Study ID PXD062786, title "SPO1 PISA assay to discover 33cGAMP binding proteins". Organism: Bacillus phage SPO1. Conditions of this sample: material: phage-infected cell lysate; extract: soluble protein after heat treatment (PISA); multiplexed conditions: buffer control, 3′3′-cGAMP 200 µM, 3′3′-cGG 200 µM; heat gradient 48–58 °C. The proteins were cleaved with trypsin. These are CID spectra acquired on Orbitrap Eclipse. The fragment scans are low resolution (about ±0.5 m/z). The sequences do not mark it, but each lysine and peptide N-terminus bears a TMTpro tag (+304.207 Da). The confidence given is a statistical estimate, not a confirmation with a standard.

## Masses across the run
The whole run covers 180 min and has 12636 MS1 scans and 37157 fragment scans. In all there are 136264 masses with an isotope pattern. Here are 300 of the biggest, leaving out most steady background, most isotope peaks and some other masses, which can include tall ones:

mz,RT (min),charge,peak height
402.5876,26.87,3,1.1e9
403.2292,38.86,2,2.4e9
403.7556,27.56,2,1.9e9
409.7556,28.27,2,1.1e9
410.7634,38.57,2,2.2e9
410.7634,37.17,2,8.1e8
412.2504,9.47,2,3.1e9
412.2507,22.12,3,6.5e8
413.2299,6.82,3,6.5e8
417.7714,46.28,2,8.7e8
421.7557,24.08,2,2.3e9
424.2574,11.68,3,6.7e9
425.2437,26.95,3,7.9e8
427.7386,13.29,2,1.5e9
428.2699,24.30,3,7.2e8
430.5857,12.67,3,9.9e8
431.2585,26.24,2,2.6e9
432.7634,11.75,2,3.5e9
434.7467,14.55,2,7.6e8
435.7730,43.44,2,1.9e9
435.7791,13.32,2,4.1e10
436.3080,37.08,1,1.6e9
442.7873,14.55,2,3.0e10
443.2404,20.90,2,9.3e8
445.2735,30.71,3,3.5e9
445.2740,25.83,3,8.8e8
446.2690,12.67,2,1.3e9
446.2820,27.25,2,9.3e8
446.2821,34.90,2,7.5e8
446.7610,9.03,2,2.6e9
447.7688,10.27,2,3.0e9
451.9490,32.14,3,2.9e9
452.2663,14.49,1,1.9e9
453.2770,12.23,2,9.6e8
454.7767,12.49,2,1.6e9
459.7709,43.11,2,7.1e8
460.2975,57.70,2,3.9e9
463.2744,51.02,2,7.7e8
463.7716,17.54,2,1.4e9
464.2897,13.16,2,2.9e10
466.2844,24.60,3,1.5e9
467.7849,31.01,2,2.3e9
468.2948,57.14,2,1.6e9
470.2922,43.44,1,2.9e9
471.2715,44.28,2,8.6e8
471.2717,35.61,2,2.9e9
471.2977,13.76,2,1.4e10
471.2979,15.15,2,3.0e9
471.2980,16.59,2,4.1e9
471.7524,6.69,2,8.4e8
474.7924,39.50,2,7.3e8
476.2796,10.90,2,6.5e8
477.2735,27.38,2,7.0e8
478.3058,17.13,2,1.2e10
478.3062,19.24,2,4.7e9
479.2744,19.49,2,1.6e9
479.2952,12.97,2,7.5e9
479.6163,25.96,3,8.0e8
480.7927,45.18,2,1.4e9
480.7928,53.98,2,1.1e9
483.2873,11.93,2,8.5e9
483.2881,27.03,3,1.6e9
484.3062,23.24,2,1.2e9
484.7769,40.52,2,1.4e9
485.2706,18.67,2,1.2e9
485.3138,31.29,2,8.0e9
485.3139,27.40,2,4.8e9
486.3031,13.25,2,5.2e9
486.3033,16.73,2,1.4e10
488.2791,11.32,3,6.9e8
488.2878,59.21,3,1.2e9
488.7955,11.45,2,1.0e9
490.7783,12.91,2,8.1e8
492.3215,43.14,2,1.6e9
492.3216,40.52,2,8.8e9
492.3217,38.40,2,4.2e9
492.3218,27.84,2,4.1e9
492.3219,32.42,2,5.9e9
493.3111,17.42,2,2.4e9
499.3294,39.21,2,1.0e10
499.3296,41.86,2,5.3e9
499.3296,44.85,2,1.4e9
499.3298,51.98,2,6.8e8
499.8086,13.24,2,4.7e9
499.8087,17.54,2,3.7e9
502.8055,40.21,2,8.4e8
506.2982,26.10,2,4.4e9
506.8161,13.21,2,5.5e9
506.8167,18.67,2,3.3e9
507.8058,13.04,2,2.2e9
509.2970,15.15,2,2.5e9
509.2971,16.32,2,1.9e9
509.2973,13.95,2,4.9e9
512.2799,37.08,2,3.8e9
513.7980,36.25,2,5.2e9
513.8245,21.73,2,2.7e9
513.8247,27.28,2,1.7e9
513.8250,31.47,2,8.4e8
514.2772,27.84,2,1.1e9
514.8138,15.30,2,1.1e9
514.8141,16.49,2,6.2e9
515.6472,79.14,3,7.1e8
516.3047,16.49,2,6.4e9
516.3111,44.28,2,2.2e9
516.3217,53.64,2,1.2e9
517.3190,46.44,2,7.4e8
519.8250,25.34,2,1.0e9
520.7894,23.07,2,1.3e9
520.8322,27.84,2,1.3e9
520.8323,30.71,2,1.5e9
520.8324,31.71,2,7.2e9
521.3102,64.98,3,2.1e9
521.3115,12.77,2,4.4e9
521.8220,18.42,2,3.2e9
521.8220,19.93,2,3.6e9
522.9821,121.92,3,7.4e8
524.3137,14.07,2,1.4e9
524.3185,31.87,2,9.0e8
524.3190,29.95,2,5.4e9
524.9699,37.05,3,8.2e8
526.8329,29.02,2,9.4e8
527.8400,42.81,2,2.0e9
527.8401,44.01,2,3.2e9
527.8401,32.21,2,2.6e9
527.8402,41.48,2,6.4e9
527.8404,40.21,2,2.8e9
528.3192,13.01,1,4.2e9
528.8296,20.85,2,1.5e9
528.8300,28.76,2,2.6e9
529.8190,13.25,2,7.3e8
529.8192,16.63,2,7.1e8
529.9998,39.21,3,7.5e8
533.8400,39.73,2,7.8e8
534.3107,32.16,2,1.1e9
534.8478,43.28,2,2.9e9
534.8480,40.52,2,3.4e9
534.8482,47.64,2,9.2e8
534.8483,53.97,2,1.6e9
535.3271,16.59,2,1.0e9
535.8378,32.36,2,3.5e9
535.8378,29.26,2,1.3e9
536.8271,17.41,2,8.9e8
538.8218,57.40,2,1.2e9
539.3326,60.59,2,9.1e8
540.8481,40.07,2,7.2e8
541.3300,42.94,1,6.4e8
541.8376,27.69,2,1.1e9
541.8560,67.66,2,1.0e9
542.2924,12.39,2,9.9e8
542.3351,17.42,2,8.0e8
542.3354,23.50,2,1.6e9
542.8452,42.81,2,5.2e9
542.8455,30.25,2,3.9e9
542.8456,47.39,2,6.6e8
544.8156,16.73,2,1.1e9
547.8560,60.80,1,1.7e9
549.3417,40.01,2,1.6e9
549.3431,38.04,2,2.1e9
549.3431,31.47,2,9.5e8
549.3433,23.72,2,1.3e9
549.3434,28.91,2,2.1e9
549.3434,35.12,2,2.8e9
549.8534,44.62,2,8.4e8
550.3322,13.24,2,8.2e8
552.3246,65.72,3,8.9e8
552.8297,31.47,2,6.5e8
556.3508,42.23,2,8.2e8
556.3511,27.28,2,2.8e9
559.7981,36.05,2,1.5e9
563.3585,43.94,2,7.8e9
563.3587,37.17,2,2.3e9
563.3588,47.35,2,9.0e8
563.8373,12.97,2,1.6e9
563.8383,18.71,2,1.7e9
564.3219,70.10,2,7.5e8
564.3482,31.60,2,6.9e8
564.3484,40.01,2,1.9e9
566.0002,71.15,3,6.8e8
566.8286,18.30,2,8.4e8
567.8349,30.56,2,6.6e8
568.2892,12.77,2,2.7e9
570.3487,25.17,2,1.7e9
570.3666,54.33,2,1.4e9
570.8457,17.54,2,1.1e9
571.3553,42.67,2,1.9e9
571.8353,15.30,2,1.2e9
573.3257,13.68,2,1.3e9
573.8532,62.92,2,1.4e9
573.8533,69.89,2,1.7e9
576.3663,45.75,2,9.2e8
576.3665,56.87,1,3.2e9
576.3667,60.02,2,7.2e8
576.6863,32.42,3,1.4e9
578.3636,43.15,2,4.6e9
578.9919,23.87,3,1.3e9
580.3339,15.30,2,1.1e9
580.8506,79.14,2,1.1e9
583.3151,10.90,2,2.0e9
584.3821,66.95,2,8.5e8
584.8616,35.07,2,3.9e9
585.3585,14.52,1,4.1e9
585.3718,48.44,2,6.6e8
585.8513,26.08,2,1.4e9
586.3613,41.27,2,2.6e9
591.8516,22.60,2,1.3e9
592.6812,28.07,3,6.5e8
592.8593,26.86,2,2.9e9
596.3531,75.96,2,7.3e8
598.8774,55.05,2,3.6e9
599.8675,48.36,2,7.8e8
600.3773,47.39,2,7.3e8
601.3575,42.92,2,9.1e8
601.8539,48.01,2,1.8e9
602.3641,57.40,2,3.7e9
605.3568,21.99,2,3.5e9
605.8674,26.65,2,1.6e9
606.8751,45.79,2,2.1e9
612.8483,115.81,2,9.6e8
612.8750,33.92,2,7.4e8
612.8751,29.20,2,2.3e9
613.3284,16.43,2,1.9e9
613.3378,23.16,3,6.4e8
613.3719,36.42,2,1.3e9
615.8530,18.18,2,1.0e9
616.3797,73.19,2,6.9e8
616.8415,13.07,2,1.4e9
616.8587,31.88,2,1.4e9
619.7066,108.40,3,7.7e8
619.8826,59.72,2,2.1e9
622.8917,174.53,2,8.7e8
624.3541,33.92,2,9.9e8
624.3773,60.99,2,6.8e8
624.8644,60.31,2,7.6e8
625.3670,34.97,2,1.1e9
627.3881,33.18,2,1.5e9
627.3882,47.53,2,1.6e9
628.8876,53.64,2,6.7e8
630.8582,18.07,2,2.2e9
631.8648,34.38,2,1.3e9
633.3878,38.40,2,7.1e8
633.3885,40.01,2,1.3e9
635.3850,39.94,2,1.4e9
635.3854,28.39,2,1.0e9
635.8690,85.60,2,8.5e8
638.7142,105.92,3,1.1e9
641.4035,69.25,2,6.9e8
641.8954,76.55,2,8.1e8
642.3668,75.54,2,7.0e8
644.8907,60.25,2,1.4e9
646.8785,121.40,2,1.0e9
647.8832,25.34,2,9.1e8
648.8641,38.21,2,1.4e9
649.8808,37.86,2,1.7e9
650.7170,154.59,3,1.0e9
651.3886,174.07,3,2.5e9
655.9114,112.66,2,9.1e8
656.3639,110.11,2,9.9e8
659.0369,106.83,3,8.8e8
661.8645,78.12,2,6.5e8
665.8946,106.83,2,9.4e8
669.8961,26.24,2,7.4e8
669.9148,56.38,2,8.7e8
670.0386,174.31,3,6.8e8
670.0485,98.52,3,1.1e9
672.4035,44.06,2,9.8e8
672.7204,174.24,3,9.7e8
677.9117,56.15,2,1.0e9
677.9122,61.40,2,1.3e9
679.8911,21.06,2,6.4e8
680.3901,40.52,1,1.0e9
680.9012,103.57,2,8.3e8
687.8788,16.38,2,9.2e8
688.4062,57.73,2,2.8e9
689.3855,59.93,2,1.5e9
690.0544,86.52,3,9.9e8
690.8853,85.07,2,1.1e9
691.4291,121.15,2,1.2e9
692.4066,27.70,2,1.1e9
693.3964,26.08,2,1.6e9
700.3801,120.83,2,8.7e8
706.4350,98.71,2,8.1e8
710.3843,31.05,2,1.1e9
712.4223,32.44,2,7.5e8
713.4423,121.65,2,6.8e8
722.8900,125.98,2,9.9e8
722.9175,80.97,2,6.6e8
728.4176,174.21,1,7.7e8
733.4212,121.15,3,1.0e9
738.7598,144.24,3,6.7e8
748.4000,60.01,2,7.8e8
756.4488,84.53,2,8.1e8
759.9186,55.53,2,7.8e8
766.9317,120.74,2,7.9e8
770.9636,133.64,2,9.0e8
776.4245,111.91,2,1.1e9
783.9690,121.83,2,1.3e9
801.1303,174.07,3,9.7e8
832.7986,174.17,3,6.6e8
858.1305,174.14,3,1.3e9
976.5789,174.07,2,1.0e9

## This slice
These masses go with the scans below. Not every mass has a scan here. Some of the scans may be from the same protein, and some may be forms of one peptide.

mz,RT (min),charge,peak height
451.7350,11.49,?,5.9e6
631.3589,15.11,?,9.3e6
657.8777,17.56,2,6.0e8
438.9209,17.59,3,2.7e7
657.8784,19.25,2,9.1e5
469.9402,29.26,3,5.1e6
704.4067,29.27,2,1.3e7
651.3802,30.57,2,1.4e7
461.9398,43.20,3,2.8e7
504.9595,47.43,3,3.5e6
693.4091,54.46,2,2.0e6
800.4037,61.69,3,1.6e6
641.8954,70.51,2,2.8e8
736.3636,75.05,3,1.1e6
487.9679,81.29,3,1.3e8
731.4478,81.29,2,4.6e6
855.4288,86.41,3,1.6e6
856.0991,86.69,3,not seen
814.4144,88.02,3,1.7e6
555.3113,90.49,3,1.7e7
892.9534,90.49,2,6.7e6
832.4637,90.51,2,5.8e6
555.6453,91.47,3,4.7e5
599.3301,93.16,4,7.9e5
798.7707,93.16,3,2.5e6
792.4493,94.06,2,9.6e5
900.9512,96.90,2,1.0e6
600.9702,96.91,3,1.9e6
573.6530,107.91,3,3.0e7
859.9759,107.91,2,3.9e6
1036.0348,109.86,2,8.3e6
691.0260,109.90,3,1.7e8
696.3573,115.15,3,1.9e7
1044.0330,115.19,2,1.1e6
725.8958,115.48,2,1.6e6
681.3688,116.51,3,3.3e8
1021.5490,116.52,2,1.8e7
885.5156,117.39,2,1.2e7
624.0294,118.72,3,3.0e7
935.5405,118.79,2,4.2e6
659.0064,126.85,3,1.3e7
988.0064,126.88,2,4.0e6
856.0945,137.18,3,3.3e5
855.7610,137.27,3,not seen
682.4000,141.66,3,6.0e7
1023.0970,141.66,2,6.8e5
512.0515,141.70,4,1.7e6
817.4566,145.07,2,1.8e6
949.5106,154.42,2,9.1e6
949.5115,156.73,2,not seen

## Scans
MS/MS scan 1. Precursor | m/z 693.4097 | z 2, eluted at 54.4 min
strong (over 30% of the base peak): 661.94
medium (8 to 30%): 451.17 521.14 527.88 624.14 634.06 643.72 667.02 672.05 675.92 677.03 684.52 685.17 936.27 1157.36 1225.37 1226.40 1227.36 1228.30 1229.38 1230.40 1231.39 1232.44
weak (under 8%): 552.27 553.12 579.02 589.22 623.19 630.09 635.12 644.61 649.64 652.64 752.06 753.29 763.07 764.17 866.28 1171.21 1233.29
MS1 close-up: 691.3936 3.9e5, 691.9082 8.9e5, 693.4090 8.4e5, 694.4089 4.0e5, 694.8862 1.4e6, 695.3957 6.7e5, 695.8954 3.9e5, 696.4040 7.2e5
Interpretation: SEIEATK
Certainty: favoured, 75%
Source protein: Gene 40 protein (40, O48396), if the peptide is right
Matched peaks: 451.17 is y1, 521.14 is b2, 552.27 is y2, 623.19 is y3, 634.06 is b3, 684.52 is parent-18^2

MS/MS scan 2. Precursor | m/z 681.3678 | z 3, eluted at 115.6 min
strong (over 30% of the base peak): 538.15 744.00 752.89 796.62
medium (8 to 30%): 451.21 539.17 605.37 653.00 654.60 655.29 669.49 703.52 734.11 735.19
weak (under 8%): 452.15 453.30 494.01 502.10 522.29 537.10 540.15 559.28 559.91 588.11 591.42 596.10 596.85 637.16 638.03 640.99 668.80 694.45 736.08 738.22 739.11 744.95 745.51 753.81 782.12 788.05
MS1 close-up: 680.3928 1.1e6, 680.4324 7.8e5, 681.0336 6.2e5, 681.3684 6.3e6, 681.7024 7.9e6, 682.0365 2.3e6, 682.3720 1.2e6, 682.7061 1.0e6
Interpretation: SYAESYLGETVSK
Certainty: probable, 90%
Matched peaks: 451.21 is y1, 452.15 is y1 isotope, 537.10 is b2-18, 538.15 is y2, 539.17 is y2 isotope, 588.11 is b8^2, 637.16 is y3, 638.03 is y3 isotope, 653.00 is b9^2, 703.52 is b10^2, 744.00 is b11-18^2 or y11^2, 752.89 is b11^2, 796.62 is b12^2

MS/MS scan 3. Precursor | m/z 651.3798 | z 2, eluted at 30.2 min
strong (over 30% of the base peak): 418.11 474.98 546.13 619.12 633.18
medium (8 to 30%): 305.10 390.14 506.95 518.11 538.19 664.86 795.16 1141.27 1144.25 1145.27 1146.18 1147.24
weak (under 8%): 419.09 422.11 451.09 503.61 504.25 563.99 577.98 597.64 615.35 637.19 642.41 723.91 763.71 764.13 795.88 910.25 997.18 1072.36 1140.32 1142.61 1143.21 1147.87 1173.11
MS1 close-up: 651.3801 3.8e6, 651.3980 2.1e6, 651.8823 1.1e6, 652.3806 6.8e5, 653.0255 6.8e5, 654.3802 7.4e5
Interpretation: SDASVSK
Certainty: secure, 98%
Matched peaks: 451.09 is y1, 506.95 is b2, 538.19 is y2, 577.98 is b3, 619.12 is y3-18, 637.19 is y3, 664.86 is b4, 764.13 is b5, 795.16 is y5, 910.25 is y6

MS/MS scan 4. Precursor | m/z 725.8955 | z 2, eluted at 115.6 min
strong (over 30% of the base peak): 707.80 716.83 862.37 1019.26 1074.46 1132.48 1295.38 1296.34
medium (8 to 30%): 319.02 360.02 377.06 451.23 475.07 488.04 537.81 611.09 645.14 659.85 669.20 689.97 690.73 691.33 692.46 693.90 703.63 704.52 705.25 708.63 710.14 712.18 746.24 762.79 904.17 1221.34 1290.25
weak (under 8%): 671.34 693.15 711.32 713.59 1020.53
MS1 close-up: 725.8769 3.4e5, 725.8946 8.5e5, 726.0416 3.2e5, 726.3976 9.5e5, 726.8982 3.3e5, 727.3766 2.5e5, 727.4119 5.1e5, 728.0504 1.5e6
Interpretation: GLGLTGTDLYH
Certainty: secure, 98%
Source protein: Gene 40 protein (40, O48396)
Matched peaks: 319.02 is y2, 451.23 is y8-18^2, 475.07 is b2, 645.14 is b4, 705.25 is y6, 716.83 is parent-18^2, 746.24 is b5, 904.17 is b7, 1019.26 is b8, 1132.48 is b9, 1295.38 is b10, 1296.34 is b10 isotope

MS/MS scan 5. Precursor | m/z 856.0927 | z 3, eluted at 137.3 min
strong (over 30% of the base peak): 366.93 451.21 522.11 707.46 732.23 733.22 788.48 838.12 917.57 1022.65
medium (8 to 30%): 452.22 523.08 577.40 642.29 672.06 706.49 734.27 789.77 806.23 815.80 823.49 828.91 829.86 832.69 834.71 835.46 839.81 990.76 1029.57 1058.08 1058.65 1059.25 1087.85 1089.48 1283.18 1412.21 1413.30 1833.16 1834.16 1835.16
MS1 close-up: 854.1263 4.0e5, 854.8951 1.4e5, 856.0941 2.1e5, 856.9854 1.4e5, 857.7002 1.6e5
Interpretation: NVYEM(ox)YYEYEEPIAK isolated at M+1
Certainty: favoured, 80%
Matched peaks: 366.93 is y4^2, 451.21 is y1, 452.22 is y1 isotope, 522.11 is y2, 523.08 is y2 isotope, 577.40 is y7^2, 642.29 is b7^2 or y8^2, 706.49 is b8^2, 732.23 is y4, 733.22 is y4 isotope, 788.48 is b9^2, 917.57 is b11^2, 990.76 is y6, 1022.65 is b13^2, 1058.08 is b14^2

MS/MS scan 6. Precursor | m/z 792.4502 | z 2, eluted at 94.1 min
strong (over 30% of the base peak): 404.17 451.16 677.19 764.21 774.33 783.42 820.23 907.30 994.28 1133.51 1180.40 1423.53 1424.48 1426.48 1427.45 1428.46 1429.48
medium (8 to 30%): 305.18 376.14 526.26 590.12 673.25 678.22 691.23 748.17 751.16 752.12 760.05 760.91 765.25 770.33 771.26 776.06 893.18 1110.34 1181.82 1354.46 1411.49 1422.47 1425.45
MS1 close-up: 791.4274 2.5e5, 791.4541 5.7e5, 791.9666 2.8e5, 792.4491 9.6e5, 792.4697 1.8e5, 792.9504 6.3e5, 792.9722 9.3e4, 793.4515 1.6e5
Interpretation: VWTESPEK
Certainty: secure, 99%
Matched peaks: 376.14 is a1, 404.17 is b1, 451.16 is y1, 590.12 is b2, 673.25 is b3-18, 677.19 is y3, 678.22 is y3 isotope, 691.23 is b3, 764.21 is y4, 765.25 is y4 isotope, 783.42 is parent-18^2, 820.23 is b4, 893.18 is y5, 907.30 is b5, 994.28 is y6, 1133.51 is b7, 1180.40 is y7

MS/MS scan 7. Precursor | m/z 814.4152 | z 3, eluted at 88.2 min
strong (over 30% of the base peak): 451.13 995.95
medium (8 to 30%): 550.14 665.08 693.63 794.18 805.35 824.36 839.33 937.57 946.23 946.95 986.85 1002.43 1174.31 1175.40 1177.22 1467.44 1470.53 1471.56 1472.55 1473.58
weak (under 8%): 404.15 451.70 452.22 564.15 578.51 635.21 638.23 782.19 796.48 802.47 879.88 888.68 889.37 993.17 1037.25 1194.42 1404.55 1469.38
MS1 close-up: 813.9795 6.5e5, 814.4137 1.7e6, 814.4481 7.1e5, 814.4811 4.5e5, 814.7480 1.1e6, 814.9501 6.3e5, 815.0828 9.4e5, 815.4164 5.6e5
Interpretation: VQSGYYTATENEEDVK
Certainty: secure, 99%
Source protein: Gene 40 protein (40, O48396)
Matched peaks: 404.15 is b1, 451.13 is y1, 550.14 is y2, 638.23 is b9^2, 665.08 is y3, 693.63 is b10-18^2, 794.18 is y4, 824.36 is b12^2, 839.33 is b5, 879.88 is b13-18^2, 888.68 is b13^2, 937.57 is b14-18^2, 946.23 is b14^2 or y14-18^2, 986.85 is b15-18^2, 995.95 is b15^2, 1002.43 is b6, 1037.25 is y6, 1174.31 is b8, 1175.40 is b8 isotope, 1404.55 is b10

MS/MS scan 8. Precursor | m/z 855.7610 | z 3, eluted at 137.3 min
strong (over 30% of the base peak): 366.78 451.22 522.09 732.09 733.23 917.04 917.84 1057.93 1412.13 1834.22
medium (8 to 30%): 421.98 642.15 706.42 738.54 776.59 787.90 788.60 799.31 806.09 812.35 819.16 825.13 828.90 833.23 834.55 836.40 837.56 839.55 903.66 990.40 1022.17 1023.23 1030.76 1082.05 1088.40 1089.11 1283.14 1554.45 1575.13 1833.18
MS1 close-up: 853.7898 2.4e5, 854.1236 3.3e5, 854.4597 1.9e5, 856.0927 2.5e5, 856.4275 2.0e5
Interpretation: NVYEM(ox)YYEYEEPIAK
Certainty: probable, 90%
Matched peaks: 366.78 is y4^2, 451.22 is y1, 522.09 is y2, 642.15 is b7^2 or y8^2, 732.09 is y4, 733.23 is y4 isotope, 788.60 is b9^2, 917.84 is b11^2, 990.40 is y6, 1022.17 is b13^2, 1057.93 is b14^2

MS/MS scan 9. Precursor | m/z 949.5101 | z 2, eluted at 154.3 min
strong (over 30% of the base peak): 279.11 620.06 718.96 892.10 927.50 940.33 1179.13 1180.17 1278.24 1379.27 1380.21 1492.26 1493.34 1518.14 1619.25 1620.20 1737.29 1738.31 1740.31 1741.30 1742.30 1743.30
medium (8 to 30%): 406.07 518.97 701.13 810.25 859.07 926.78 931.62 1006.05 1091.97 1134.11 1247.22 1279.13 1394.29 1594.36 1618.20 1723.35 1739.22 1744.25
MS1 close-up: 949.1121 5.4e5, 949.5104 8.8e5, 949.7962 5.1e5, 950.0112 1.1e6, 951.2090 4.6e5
Interpretation: TLTVSAEQLFAEER
Certainty: secure, 99%
Source protein: Gene 40 protein (40, O48396)
Matched peaks: 406.07 is b1, 518.97 is b2, 620.06 is b3, 701.13 is b4-18, 859.07 is b6-18, 892.10 is y7, 940.33 is parent-18^2, 1179.13 is y10, 1180.17 is y10 isotope, 1247.22 is b9, 1278.24 is y11, 1279.13 is y11 isotope, 1379.27 is y12, 1380.21 is y12 isotope, 1394.29 is b10

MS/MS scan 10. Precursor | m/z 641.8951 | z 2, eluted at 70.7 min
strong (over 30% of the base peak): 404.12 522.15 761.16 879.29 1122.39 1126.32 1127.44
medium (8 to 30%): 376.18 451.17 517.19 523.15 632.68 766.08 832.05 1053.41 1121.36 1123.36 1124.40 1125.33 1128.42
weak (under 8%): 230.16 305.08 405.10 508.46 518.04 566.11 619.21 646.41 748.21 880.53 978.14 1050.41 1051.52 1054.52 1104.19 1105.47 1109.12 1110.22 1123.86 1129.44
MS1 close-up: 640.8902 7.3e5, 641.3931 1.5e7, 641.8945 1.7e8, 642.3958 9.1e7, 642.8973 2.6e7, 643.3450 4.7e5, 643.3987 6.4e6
Interpretation: unidentified

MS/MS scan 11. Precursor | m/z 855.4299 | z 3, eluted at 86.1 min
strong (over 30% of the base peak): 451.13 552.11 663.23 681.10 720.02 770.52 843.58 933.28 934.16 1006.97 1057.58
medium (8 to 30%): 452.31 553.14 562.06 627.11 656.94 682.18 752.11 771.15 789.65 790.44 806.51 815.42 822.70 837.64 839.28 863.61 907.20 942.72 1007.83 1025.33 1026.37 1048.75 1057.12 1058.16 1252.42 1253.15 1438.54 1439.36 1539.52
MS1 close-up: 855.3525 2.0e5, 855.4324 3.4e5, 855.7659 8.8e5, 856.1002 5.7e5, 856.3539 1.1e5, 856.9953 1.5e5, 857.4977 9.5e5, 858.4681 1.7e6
Interpretation: TASVQNM(ox)AEWTGESAETK
Certainty: secure, 99%
Matched peaks: 451.13 is y1, 452.31 is y1 isotope, 552.11 is y2, 553.14 is y2 isotope, 562.06 is b8^2, 627.11 is b9^2, 656.94 is y9^2, 663.23 is b4, 681.10 is y3, 682.18 is y3 isotope, 720.02 is b10^2, 752.11 is y4, 770.52 is b11^2, 789.65 is b12-18^2, 839.28 is y5, 863.61 is b13^2, 907.20 is b14^2, 933.28 is b15-18^2, 1006.97 is b16^2, 1025.33 is y7, 1026.37 is y7 isotope, 1048.75 is b17-18^2 or b17-17^2, 1057.58 is b17^2, 1252.42 is b9, 1438.54 is b10, 1439.36 is b10 isotope, 1539.52 is b11

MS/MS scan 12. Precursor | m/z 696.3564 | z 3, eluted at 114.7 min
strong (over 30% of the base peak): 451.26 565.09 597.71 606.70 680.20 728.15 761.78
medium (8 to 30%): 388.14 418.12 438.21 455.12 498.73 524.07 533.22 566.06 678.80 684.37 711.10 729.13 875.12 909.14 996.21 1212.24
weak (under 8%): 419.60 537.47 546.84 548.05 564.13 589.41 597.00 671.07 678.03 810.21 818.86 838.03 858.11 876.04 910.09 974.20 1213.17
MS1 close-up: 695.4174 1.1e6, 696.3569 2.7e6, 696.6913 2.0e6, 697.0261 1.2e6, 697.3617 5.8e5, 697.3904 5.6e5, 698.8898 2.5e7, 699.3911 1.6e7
Interpretation: LAM(diox)DAASSEFYNK
Certainty: probable, 85%
Matched peaks: 418.12 is b1, 438.21 is y4^2, 451.26 is y1, 455.12 is b6^2, 498.73 is b7^2, 533.22 is b8-18^2, 548.05 is y2-17, 565.09 is y2, 566.06 is y2 isotope, 589.41 is y7^2, 597.71 is b9-18^2, 606.70 is b9^2, 671.07 is b10-18^2, 680.20 is b10^2, 711.10 is y3-17, 728.15 is y3, 729.13 is y3 isotope, 761.78 is b11^2, 818.86 is b12^2, 838.03 is b5, 875.12 is y4, 876.04 is y4 isotope, 909.14 is b6, 910.09 is b6 isotope, 996.21 is b7, 1212.24 is b9, 1213.17 is b9 isotope

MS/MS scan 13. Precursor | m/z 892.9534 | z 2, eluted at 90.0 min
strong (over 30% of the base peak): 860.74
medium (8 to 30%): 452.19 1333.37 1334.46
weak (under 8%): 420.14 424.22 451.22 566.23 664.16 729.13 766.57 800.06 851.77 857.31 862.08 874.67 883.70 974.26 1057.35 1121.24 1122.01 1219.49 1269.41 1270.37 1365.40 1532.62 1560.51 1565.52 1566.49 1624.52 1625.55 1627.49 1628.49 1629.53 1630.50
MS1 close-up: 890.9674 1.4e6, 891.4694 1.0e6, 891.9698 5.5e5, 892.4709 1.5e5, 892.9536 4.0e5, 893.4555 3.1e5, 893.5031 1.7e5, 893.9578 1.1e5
Interpretation: FPDM(ox)SSAYDK
Certainty: secure, 99%
Matched peaks: 424.22 is a1, 451.22 is y1, 452.19 is b1, 566.23 is y2, 664.16 is b3, 1121.24 is y7, 1333.37 is y9, 1334.46 is b9

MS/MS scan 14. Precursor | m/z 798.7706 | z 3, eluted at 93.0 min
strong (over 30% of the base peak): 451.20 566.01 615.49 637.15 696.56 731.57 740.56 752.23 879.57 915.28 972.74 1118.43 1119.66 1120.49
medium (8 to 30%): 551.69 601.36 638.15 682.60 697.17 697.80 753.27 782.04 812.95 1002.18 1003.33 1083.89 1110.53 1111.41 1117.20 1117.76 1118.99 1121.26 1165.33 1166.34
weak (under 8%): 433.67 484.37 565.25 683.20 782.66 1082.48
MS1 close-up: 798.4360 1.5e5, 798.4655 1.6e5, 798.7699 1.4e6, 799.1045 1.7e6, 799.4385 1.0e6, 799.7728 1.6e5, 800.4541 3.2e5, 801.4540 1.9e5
Interpretation: KETYVYSYDADK
Certainty: secure, 99%
Matched peaks: 433.67 is b2^2, 451.20 is y1, 484.37 is b3^2, 566.01 is y2, 615.49 is b5^2, 637.15 is y3, 638.15 is y3 isotope, 696.56 is b6^2, 740.56 is b7^2, 752.23 is y4, 753.27 is y4 isotope, 812.95 is b8-18^2, 879.57 is b9^2, 915.28 is y5, 972.74 is b11^2, 1002.18 is y6, 1165.33 is y7

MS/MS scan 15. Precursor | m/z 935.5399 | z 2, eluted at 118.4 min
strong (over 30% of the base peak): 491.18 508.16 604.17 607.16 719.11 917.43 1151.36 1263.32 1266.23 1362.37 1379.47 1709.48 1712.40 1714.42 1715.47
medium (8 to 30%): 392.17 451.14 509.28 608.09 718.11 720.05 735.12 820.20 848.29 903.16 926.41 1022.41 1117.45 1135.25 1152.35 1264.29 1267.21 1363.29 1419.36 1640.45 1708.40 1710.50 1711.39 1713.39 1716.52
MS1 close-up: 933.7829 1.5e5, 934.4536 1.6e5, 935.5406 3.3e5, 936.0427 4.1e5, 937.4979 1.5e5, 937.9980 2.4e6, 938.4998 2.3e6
Interpretation: SVIDTDSLQVGK
Certainty: secure, 99%
Source protein: Gene 40 protein (40, O48396)
Matched peaks: 392.17 is b1, 451.14 is y1, 491.18 is b2, 508.16 is y2, 509.28 is y2 isotope, 604.17 is b3, 607.16 is y3, 608.09 is y3 isotope, 718.11 is y4-17, 719.11 is b4, 720.05 is b4 isotope, 735.12 is y4, 820.20 is b5, 848.29 is y5, 926.41 is parent-18^2, 1022.41 is b7, 1117.45 is b8-18, 1135.25 is b8, 1151.36 is y8, 1152.35 is y8 isotope, 1263.32 is b9, 1264.29 is b9 isotope, 1266.23 is y9, 1267.21 is y9 isotope, 1362.37 is b10, 1363.29 is b10 isotope, 1379.47 is y10, 1419.36 is b11

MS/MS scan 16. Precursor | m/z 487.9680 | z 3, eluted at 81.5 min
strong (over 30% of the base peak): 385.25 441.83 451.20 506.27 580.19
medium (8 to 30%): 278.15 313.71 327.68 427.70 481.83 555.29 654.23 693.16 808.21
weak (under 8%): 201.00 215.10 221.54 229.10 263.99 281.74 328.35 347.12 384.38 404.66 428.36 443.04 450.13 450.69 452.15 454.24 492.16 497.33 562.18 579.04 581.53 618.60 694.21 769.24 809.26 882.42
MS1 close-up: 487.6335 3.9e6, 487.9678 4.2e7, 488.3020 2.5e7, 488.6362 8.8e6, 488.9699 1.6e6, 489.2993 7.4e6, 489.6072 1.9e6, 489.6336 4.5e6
Interpretation: HIVDIEK
Certainty: secure, 99%
Source protein: Gene 40 protein (40, O48396)
Matched peaks: 278.15 is b2^2, 327.68 is b3^2, 347.12 is y3^2, 385.25 is b4^2, 441.83 is b5^2, 451.20 is y1, 452.15 is y1 isotope, 454.24 is y5^2, 481.83 is parent-18^3, 506.27 is b6^2, 555.29 is b2, 562.18 is y2-18, 580.19 is y2, 654.23 is b3, 693.16 is y3, 694.21 is y3 isotope, 769.24 is b4, 808.21 is y4, 809.26 is y4 isotope, 882.42 is b5

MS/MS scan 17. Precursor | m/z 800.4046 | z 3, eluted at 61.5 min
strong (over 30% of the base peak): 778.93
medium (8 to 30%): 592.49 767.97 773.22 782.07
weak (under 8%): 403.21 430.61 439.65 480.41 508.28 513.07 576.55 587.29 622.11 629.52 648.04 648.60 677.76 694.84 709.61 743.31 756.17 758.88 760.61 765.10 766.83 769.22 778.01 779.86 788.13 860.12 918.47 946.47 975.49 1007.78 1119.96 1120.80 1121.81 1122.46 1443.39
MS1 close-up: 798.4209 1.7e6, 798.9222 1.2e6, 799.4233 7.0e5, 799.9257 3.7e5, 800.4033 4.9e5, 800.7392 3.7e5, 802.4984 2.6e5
Interpretation: EENEAM(ox)SDSLITHNGK
Certainty: probable, 90%
Source protein: Gene 40 protein (40, O48396)
Matched peaks: 508.28 is y2, 587.29 is y8^2, 622.11 is y3, 946.47 is b14^2

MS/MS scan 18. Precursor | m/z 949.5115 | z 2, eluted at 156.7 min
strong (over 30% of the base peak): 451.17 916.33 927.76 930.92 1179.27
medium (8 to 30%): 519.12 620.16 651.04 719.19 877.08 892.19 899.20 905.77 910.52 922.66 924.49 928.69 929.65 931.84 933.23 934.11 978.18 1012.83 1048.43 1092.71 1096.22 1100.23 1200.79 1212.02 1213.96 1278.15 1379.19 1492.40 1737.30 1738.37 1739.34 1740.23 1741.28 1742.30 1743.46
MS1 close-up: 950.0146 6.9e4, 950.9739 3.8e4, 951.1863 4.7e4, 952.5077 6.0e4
The same precursor as scan 9, but 2 min later. Shared peaks include scan 9's b2, b3, y7 and y10.
Interpretation: TLTVSAEQLFAEER
Certainty: secure, 99%
Source protein: Gene 40 protein (40, O48396)
Matched peaks: 519.12 is b2, 620.16 is b3, 651.04 is y5, 719.19 is b4, 892.19 is y7, 1179.27 is y10, 1492.40 is y13

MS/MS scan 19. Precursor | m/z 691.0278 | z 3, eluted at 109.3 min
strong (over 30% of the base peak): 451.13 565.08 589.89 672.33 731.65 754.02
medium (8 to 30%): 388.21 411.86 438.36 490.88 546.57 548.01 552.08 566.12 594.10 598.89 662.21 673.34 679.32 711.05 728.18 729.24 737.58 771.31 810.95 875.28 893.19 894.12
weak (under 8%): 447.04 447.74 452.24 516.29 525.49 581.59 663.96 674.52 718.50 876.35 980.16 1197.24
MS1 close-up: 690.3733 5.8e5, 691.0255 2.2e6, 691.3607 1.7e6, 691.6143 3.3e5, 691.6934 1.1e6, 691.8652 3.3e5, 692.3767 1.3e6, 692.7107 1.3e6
Against scan 12, this peptide measures about 15.99 Da lighter. Shared peaks include that scan's y1, y2, y3, y4 and y7^2. Shifted by that mass, divided by the ion's charge: that scan's b6 to 893.19, b6^2 to 447.04, b7 to 980.16, b7^2 to 490.88, b9^2 to 598.89.
Interpretation: LAM(ox)DAASSEFYNK
Certainty: secure, 99%
Matched peaks: 447.04 is b6^2, 451.13 is y1, 452.24 is y1 isotope, 490.88 is b7^2, 546.57 is y6^2, 565.08 is y2, 566.12 is y2 isotope, 589.89 is y7^2, 598.89 is b9^2, 672.33 is b10^2, 728.18 is y3, 729.24 is y3 isotope, 754.02 is b11^2, 810.95 is b12^2, 875.28 is y4, 876.35 is y4 isotope, 893.19 is b6, 980.16 is b7

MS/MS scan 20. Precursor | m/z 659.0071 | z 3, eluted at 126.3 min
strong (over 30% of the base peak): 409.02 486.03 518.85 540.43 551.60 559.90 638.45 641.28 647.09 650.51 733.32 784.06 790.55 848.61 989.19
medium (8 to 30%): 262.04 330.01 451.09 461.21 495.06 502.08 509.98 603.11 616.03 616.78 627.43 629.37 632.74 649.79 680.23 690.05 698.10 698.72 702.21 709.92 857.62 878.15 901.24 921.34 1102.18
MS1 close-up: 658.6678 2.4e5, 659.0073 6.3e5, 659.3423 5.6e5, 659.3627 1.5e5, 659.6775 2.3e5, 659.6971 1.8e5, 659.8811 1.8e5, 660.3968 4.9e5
Interpretation: FVELQGTGEEATFSR
Certainty: probable, 90%
Matched peaks: 262.04 is y2, 409.02 is y3, 461.21 is b5^2, 509.98 is y4, 540.43 is b7^2, 559.90 is b8-18^2, 680.23 is b3, 698.10 is b10^2, 733.32 is b11^2, 784.06 is b12^2, 848.61 is b13-18^2, 857.62 is b13^2, 901.24 is b14^2, 921.34 is b5

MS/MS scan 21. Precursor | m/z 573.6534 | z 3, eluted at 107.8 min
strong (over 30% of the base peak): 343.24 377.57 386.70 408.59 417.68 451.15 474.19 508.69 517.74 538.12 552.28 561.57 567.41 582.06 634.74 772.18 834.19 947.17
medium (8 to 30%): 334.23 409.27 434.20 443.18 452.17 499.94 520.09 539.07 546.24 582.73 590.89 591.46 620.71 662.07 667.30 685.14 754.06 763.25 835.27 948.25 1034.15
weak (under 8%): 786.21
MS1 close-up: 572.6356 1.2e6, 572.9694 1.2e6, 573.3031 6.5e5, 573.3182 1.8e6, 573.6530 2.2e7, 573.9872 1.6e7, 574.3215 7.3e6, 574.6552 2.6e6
Interpretation: DIETALSM(ox)SK
Certainty: secure, 99%
Matched peaks: 386.70 is y4^2, 408.59 is b5-18^2, 417.68 is b5^2, 443.18 is y5^2, 451.15 is y1, 452.17 is y1 isotope, 474.19 is b6^2, 508.69 is b7-18^2, 517.74 is b7^2, 520.09 is y2-18 or y7-18^2, 538.12 is y2, 539.07 is y2 isotope, 567.41 is parent-18^3, 582.06 is b8-18^2, 591.46 is b8^2, 634.74 is b9^2, 662.07 is b3, 685.14 is y3, 763.25 is b4, 772.18 is y4, 834.19 is b5, 835.27 is b5 isotope

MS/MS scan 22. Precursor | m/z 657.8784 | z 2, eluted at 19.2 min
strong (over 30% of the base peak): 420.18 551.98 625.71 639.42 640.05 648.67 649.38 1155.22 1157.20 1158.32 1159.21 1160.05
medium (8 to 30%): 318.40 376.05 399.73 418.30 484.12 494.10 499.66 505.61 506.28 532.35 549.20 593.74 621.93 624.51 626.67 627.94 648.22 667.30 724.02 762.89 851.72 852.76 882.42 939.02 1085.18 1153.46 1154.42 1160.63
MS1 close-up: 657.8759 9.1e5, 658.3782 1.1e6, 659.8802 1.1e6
Interpretation: ASQGDTK
Certainty: secure, 98%
Matched peaks: 376.05 is b1, 551.98 is y2, 648.22 is b4, 648.67 is parent-18^2, 667.30 is y3, 724.02 is y4, 939.02 is y6

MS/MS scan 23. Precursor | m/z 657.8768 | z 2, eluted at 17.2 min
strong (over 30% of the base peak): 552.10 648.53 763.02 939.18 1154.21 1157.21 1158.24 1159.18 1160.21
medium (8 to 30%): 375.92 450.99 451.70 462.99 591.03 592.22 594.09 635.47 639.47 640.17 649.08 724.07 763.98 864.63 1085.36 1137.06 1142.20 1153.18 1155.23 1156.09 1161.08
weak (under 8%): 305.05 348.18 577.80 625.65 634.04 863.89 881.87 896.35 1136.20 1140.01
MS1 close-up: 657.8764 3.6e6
Same precursor as scan 22, but 2 min earlier. Shared peaks include scan 22's b1, y2, y4 and y6.
Interpretation: ASQGDTK
Certainty: secure, 99%
Matched peaks: 375.92 is b1, 450.99 is y1, 462.99 is b2, 552.10 is y2, 591.03 is b3, 648.53 is parent-18^2, 724.07 is y4, 763.02 is b5, 763.98 is b5 isotope, 939.18 is y6

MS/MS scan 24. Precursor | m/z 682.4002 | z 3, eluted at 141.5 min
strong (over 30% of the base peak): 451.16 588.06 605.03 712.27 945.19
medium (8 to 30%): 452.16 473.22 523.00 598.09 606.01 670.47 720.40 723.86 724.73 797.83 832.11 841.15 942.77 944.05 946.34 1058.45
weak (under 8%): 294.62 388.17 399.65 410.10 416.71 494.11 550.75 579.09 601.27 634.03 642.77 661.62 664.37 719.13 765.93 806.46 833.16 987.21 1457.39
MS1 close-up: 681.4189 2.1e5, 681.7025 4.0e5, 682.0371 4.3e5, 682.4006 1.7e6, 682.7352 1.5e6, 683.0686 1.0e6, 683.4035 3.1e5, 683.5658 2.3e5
Interpretation: EGDLILLGNEVHK
Certainty: secure, 99%
Source protein: Gene 40 protein (40, O48396)
Matched peaks: 294.62 is y2^2, 416.71 is b5^2, 451.16 is y1, 452.16 is y1 isotope, 473.22 is b6^2, 494.11 is y6^2, 550.75 is y7^2, 588.06 is y2, 598.09 is y8-18^2, 670.47 is b10-18^2, 719.13 is b4, 720.40 is y10^2 or b11-18^2, 797.83 is b12^2, 806.46 is y12^2, 832.11 is b5, 833.16 is b5 isotope, 945.19 is b6, 946.34 is b6 isotope, 987.21 is y6, 1058.45 is b7, 1457.39 is b11

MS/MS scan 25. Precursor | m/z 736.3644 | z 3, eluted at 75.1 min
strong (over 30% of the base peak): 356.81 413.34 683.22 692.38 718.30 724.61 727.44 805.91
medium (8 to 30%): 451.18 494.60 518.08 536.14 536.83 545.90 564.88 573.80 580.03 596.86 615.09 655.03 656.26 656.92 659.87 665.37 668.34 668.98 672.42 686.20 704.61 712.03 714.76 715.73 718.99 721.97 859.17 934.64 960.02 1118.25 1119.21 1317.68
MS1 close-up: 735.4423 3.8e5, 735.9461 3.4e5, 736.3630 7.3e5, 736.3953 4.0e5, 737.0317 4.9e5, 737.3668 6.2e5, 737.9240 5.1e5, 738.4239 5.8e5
Interpretation: NVHGLYTGTTFDQQHAN
Certainty: secure, 99%
Source protein: Gene 40 protein (40, O48396)
Matched peaks: 356.81 is b4^2 or y6^2, 413.34 is b5^2, 494.60 is b6^2, 518.08 is b2, 573.80 is b8^2, 580.03 is y5-17, 596.86 is y5 or y16^3, 615.09 is b9-18^2, 655.03 is b3, 692.38 is b16^3, 712.03 is y6, 805.91 is b12^2, 859.17 is y7, 960.02 is y8, 1118.25 is y10

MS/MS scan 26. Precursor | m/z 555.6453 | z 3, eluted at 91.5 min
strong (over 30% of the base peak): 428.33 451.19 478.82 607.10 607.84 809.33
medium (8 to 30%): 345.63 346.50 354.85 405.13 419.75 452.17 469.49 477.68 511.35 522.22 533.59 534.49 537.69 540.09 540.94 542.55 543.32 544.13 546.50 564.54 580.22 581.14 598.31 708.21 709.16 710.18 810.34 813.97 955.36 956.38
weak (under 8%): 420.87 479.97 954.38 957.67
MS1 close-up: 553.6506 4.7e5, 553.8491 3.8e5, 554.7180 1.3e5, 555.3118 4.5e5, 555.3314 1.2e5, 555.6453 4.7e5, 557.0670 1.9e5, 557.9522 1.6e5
Interpretation: LYEVM(ox)QEK isolated at M+1
Certainty: secure, 99%
Matched peaks: 405.13 is b4^2, 428.33 is y4^2, 451.19 is y1, 452.17 is y1 isotope, 477.68 is y5^2, 478.82 is b5^2, 542.55 is b6^2 or y6^2, 580.22 is y2, 598.31 is b7-18^2, 607.10 is b7^2, 708.21 is y3, 709.16 is y3 isotope, 710.18 is b3, 809.33 is b4, 810.34 is b4 isotope, 954.38 is y5, 956.38 is b5

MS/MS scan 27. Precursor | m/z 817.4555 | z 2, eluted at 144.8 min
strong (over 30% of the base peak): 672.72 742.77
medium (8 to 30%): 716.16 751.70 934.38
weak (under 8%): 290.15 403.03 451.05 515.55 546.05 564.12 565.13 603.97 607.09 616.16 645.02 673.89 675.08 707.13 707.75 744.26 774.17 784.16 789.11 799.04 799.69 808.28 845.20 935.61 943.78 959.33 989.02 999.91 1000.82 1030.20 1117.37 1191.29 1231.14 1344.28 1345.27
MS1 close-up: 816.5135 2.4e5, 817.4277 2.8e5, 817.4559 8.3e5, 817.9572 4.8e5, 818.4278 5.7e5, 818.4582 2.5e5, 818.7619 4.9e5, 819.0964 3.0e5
Interpretation: GLAVEANASNISAL
Certainty: probable, 90%
Matched peaks: 403.03 is y4, 546.05 is b3, 603.97 is y6, 645.02 is b4, 774.17 is b5, 808.28 is parent-18^2, 845.20 is b6, 959.33 is b7, 989.02 is y10, 1030.20 is b8, 1117.37 is b9, 1344.28 is b11, 1345.27 is b11 isotope

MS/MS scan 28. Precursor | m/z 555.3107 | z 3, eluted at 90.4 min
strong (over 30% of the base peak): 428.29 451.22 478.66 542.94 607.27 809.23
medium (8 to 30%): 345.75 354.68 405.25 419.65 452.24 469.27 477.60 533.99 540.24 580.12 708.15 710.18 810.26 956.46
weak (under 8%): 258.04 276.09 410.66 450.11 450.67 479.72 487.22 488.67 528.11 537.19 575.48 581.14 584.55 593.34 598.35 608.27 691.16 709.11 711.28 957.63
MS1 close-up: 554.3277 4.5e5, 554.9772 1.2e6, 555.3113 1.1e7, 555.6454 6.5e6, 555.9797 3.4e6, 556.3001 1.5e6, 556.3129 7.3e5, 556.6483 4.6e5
Interpretation: LYEVM(ox)QEK
Certainty: secure, 99%
Matched peaks: 354.68 is y3^2, 405.25 is b4^2, 419.65 is y4-17^2 or y4-18^2, 428.29 is y4^2, 451.22 is y1, 452.24 is y1 isotope, 477.60 is y5^2, 478.66 is b5^2, 542.94 is b6^2, 580.12 is y2, 607.27 is b7^2, 691.16 is y3-17, 708.15 is y3, 709.11 is y3 isotope, 710.18 is b3, 711.28 is b3 isotope, 809.23 is b4, 810.26 is b4 isotope

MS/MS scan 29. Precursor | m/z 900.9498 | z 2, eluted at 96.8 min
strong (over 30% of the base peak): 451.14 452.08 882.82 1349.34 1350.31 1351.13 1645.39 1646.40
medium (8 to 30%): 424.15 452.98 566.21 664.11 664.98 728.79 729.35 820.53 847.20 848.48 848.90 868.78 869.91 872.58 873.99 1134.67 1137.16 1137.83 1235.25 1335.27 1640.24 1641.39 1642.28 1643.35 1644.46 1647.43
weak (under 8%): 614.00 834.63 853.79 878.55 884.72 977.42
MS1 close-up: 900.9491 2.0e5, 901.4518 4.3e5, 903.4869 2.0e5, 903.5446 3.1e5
Relative to scan 13, the neutral mass is about 15.99 Da heavier. Recurring here: scan 13's b1, b3, y1 and y2. Shifted by that mass: that scan's y7 to 1137.16, y9 to 1349.34.
Interpretation: FPDM(diox)SSAYDK
Certainty: probable, 85%
Matched peaks: 424.15 is a1, 451.14 is y1, 452.08 is b1, 452.98 is b1 isotope, 566.21 is y2, 664.11 is b3, 664.98 is b3 isotope, 729.35 is y3, 1137.16 is y7, 1235.25 is b8 or y8-17, 1349.34 is y9

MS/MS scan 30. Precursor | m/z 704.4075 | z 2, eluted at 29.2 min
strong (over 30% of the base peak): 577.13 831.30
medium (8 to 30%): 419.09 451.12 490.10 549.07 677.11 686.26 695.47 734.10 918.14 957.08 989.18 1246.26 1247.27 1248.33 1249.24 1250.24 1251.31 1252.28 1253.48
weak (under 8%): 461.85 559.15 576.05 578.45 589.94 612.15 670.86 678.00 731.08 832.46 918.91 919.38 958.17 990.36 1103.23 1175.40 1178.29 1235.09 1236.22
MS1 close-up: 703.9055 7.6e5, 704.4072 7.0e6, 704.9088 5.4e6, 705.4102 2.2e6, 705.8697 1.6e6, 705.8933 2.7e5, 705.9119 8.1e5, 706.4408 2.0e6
Interpretation: NASPGPEK
Certainty: secure, 99%
Matched peaks: 419.09 is b1, 451.12 is y1, 461.85 is a2, 490.10 is b2, 549.07 is a3, 559.15 is b3-18, 577.13 is b3, 677.11 is y3, 678.00 is y3 isotope, 695.47 is parent-18^2, 731.08 is b5, 734.10 is y4, 831.30 is y5, 832.46 is y5 isotope, 918.14 is y6, 957.08 is b7, 958.17 is b7 isotope, 989.18 is y7, 990.36 is y7 isotope

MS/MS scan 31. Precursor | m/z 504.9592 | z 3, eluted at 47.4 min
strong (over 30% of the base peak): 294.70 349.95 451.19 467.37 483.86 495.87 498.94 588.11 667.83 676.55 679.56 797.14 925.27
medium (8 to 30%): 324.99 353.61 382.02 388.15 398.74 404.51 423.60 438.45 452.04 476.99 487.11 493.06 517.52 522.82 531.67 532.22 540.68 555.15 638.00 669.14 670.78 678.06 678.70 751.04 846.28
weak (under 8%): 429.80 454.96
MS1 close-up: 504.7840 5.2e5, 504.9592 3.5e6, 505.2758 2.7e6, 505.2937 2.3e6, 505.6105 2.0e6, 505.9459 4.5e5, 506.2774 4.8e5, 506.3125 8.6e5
Interpretation: SYLEQHK
Certainty: probable, 95%
Matched peaks: 294.70 is y2^2, 423.60 is y4^2, 451.19 is y1, 452.04 is y1 isotope, 454.96 is b5-17^2, 498.94 is parent-18^3, 522.82 is b6-18^2, 531.67 is b6^2, 555.15 is b2, 588.11 is y2, 797.14 is b4, 925.27 is b5

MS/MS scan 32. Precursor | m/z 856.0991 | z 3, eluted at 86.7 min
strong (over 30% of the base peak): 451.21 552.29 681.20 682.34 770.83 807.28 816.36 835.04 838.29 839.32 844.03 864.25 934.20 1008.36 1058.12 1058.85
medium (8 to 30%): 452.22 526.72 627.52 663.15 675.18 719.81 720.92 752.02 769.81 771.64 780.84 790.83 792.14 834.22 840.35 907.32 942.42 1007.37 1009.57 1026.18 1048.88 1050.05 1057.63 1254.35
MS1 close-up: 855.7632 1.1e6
Interpretation: TASVQNM(ox)AEWTGESAETK isolated at M+2
Certainty: probable, 90%
Matched peaks: 451.21 is y1, 452.22 is y1 isotope, 526.72 is b7^2, 552.29 is y2, 663.15 is b4, 681.20 is y3, 719.81 is b10^2, 770.83 is b11^2, 907.32 is b14^2, 942.42 is b15^2 or y14-18^2, 1007.37 is y7-18 or b16^2, 1057.63 is b17^2

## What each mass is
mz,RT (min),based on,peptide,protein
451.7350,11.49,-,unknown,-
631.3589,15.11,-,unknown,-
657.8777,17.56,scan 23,ASQGDTK,-
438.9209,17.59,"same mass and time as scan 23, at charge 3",ASQGDTK,-
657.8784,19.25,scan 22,ASQGDTK,-
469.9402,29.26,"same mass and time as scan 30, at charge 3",NASPGPEK,-
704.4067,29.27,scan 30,NASPGPEK,-
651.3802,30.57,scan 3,SDASVSK,-
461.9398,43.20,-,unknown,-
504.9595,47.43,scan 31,SYLEQHK,-
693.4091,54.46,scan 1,SEIEATK (uncertain),"Gene 40 protein (O48396), if the peptide is right"
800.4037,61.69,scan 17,EENEAM(ox)SDSLITHNGK,Gene 40 protein (O48396)
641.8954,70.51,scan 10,unknown,-
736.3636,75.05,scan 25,NVHGLYTGTTFDQQHAN,Gene 40 protein (O48396)
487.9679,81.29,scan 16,HIVDIEK,Gene 40 protein (O48396)
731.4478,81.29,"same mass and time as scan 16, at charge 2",HIVDIEK,Gene 40 protein (O48396)
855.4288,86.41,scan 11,TASVQNM(ox)AEWTGESAETK,-
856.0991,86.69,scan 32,TASVQNM(ox)AEWTGESAETK isolated at M+2,-
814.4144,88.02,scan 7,VQSGYYTATENEEDVK,Gene 40 protein (O48396)
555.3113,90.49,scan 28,LYEVM(ox)QEK,-
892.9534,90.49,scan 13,FPDM(ox)SSAYDK,-
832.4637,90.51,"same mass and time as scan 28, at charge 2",LYEVM(ox)QEK,-
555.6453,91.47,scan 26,LYEVM(ox)QEK isolated at M+1,-
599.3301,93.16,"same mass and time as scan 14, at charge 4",KETYVYSYDADK,-
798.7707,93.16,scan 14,KETYVYSYDADK,-
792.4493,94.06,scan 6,VWTESPEK,-
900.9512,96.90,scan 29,FPDM(diox)SSAYDK,-
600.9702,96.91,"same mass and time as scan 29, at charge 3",FPDM(diox)SSAYDK,-
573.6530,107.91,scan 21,DIETALSM(ox)SK,-
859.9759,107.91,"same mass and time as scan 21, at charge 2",DIETALSM(ox)SK,-
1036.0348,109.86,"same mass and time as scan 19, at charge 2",LAM(ox)DAASSEFYNK,-
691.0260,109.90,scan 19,LAM(ox)DAASSEFYNK,-
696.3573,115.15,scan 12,LAM(diox)DAASSEFYNK,-
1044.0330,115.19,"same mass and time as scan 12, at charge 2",LAM(diox)DAASSEFYNK,-
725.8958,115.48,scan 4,GLGLTGTDLYH,Gene 40 protein (O48396)
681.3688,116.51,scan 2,SYAESYLGETVSK,-
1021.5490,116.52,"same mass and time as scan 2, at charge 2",SYAESYLGETVSK,-
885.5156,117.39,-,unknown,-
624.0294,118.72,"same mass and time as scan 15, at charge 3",SVIDTDSLQVGK,Gene 40 protein (O48396)
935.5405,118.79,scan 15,SVIDTDSLQVGK,Gene 40 protein (O48396)
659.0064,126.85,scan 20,FVELQGTGEEATFSR,-
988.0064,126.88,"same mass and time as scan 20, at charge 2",FVELQGTGEEATFSR,-
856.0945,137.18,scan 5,NVYEM(ox)YYEYEEPIAK isolated at M+1 (uncertain),-
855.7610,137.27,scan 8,NVYEM(ox)YYEYEEPIAK,-
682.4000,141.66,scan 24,EGDLILLGNEVHK,Gene 40 protein (O48396)
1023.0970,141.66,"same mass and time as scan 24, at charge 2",EGDLILLGNEVHK,Gene 40 protein (O48396)
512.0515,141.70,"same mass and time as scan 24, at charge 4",EGDLILLGNEVHK,Gene 40 protein (O48396)
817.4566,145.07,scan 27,GLAVEANASNISAL,-
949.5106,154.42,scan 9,TLTVSAEQLFAEER,Gene 40 protein (O48396)
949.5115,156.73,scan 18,TLTVSAEQLFAEER,Gene 40 protein (O48396)

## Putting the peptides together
- Scans 4, 7, 9, 15, 16, 17, 18, 24 and 25: 8 peptides of Gene 40 protein (40, O48396). These scans cover residues 22-34, 78-93, 191-201, 210-225, 273-284, 295-311 and 323-343 of its 350 residues. Scan 1 may belong here too.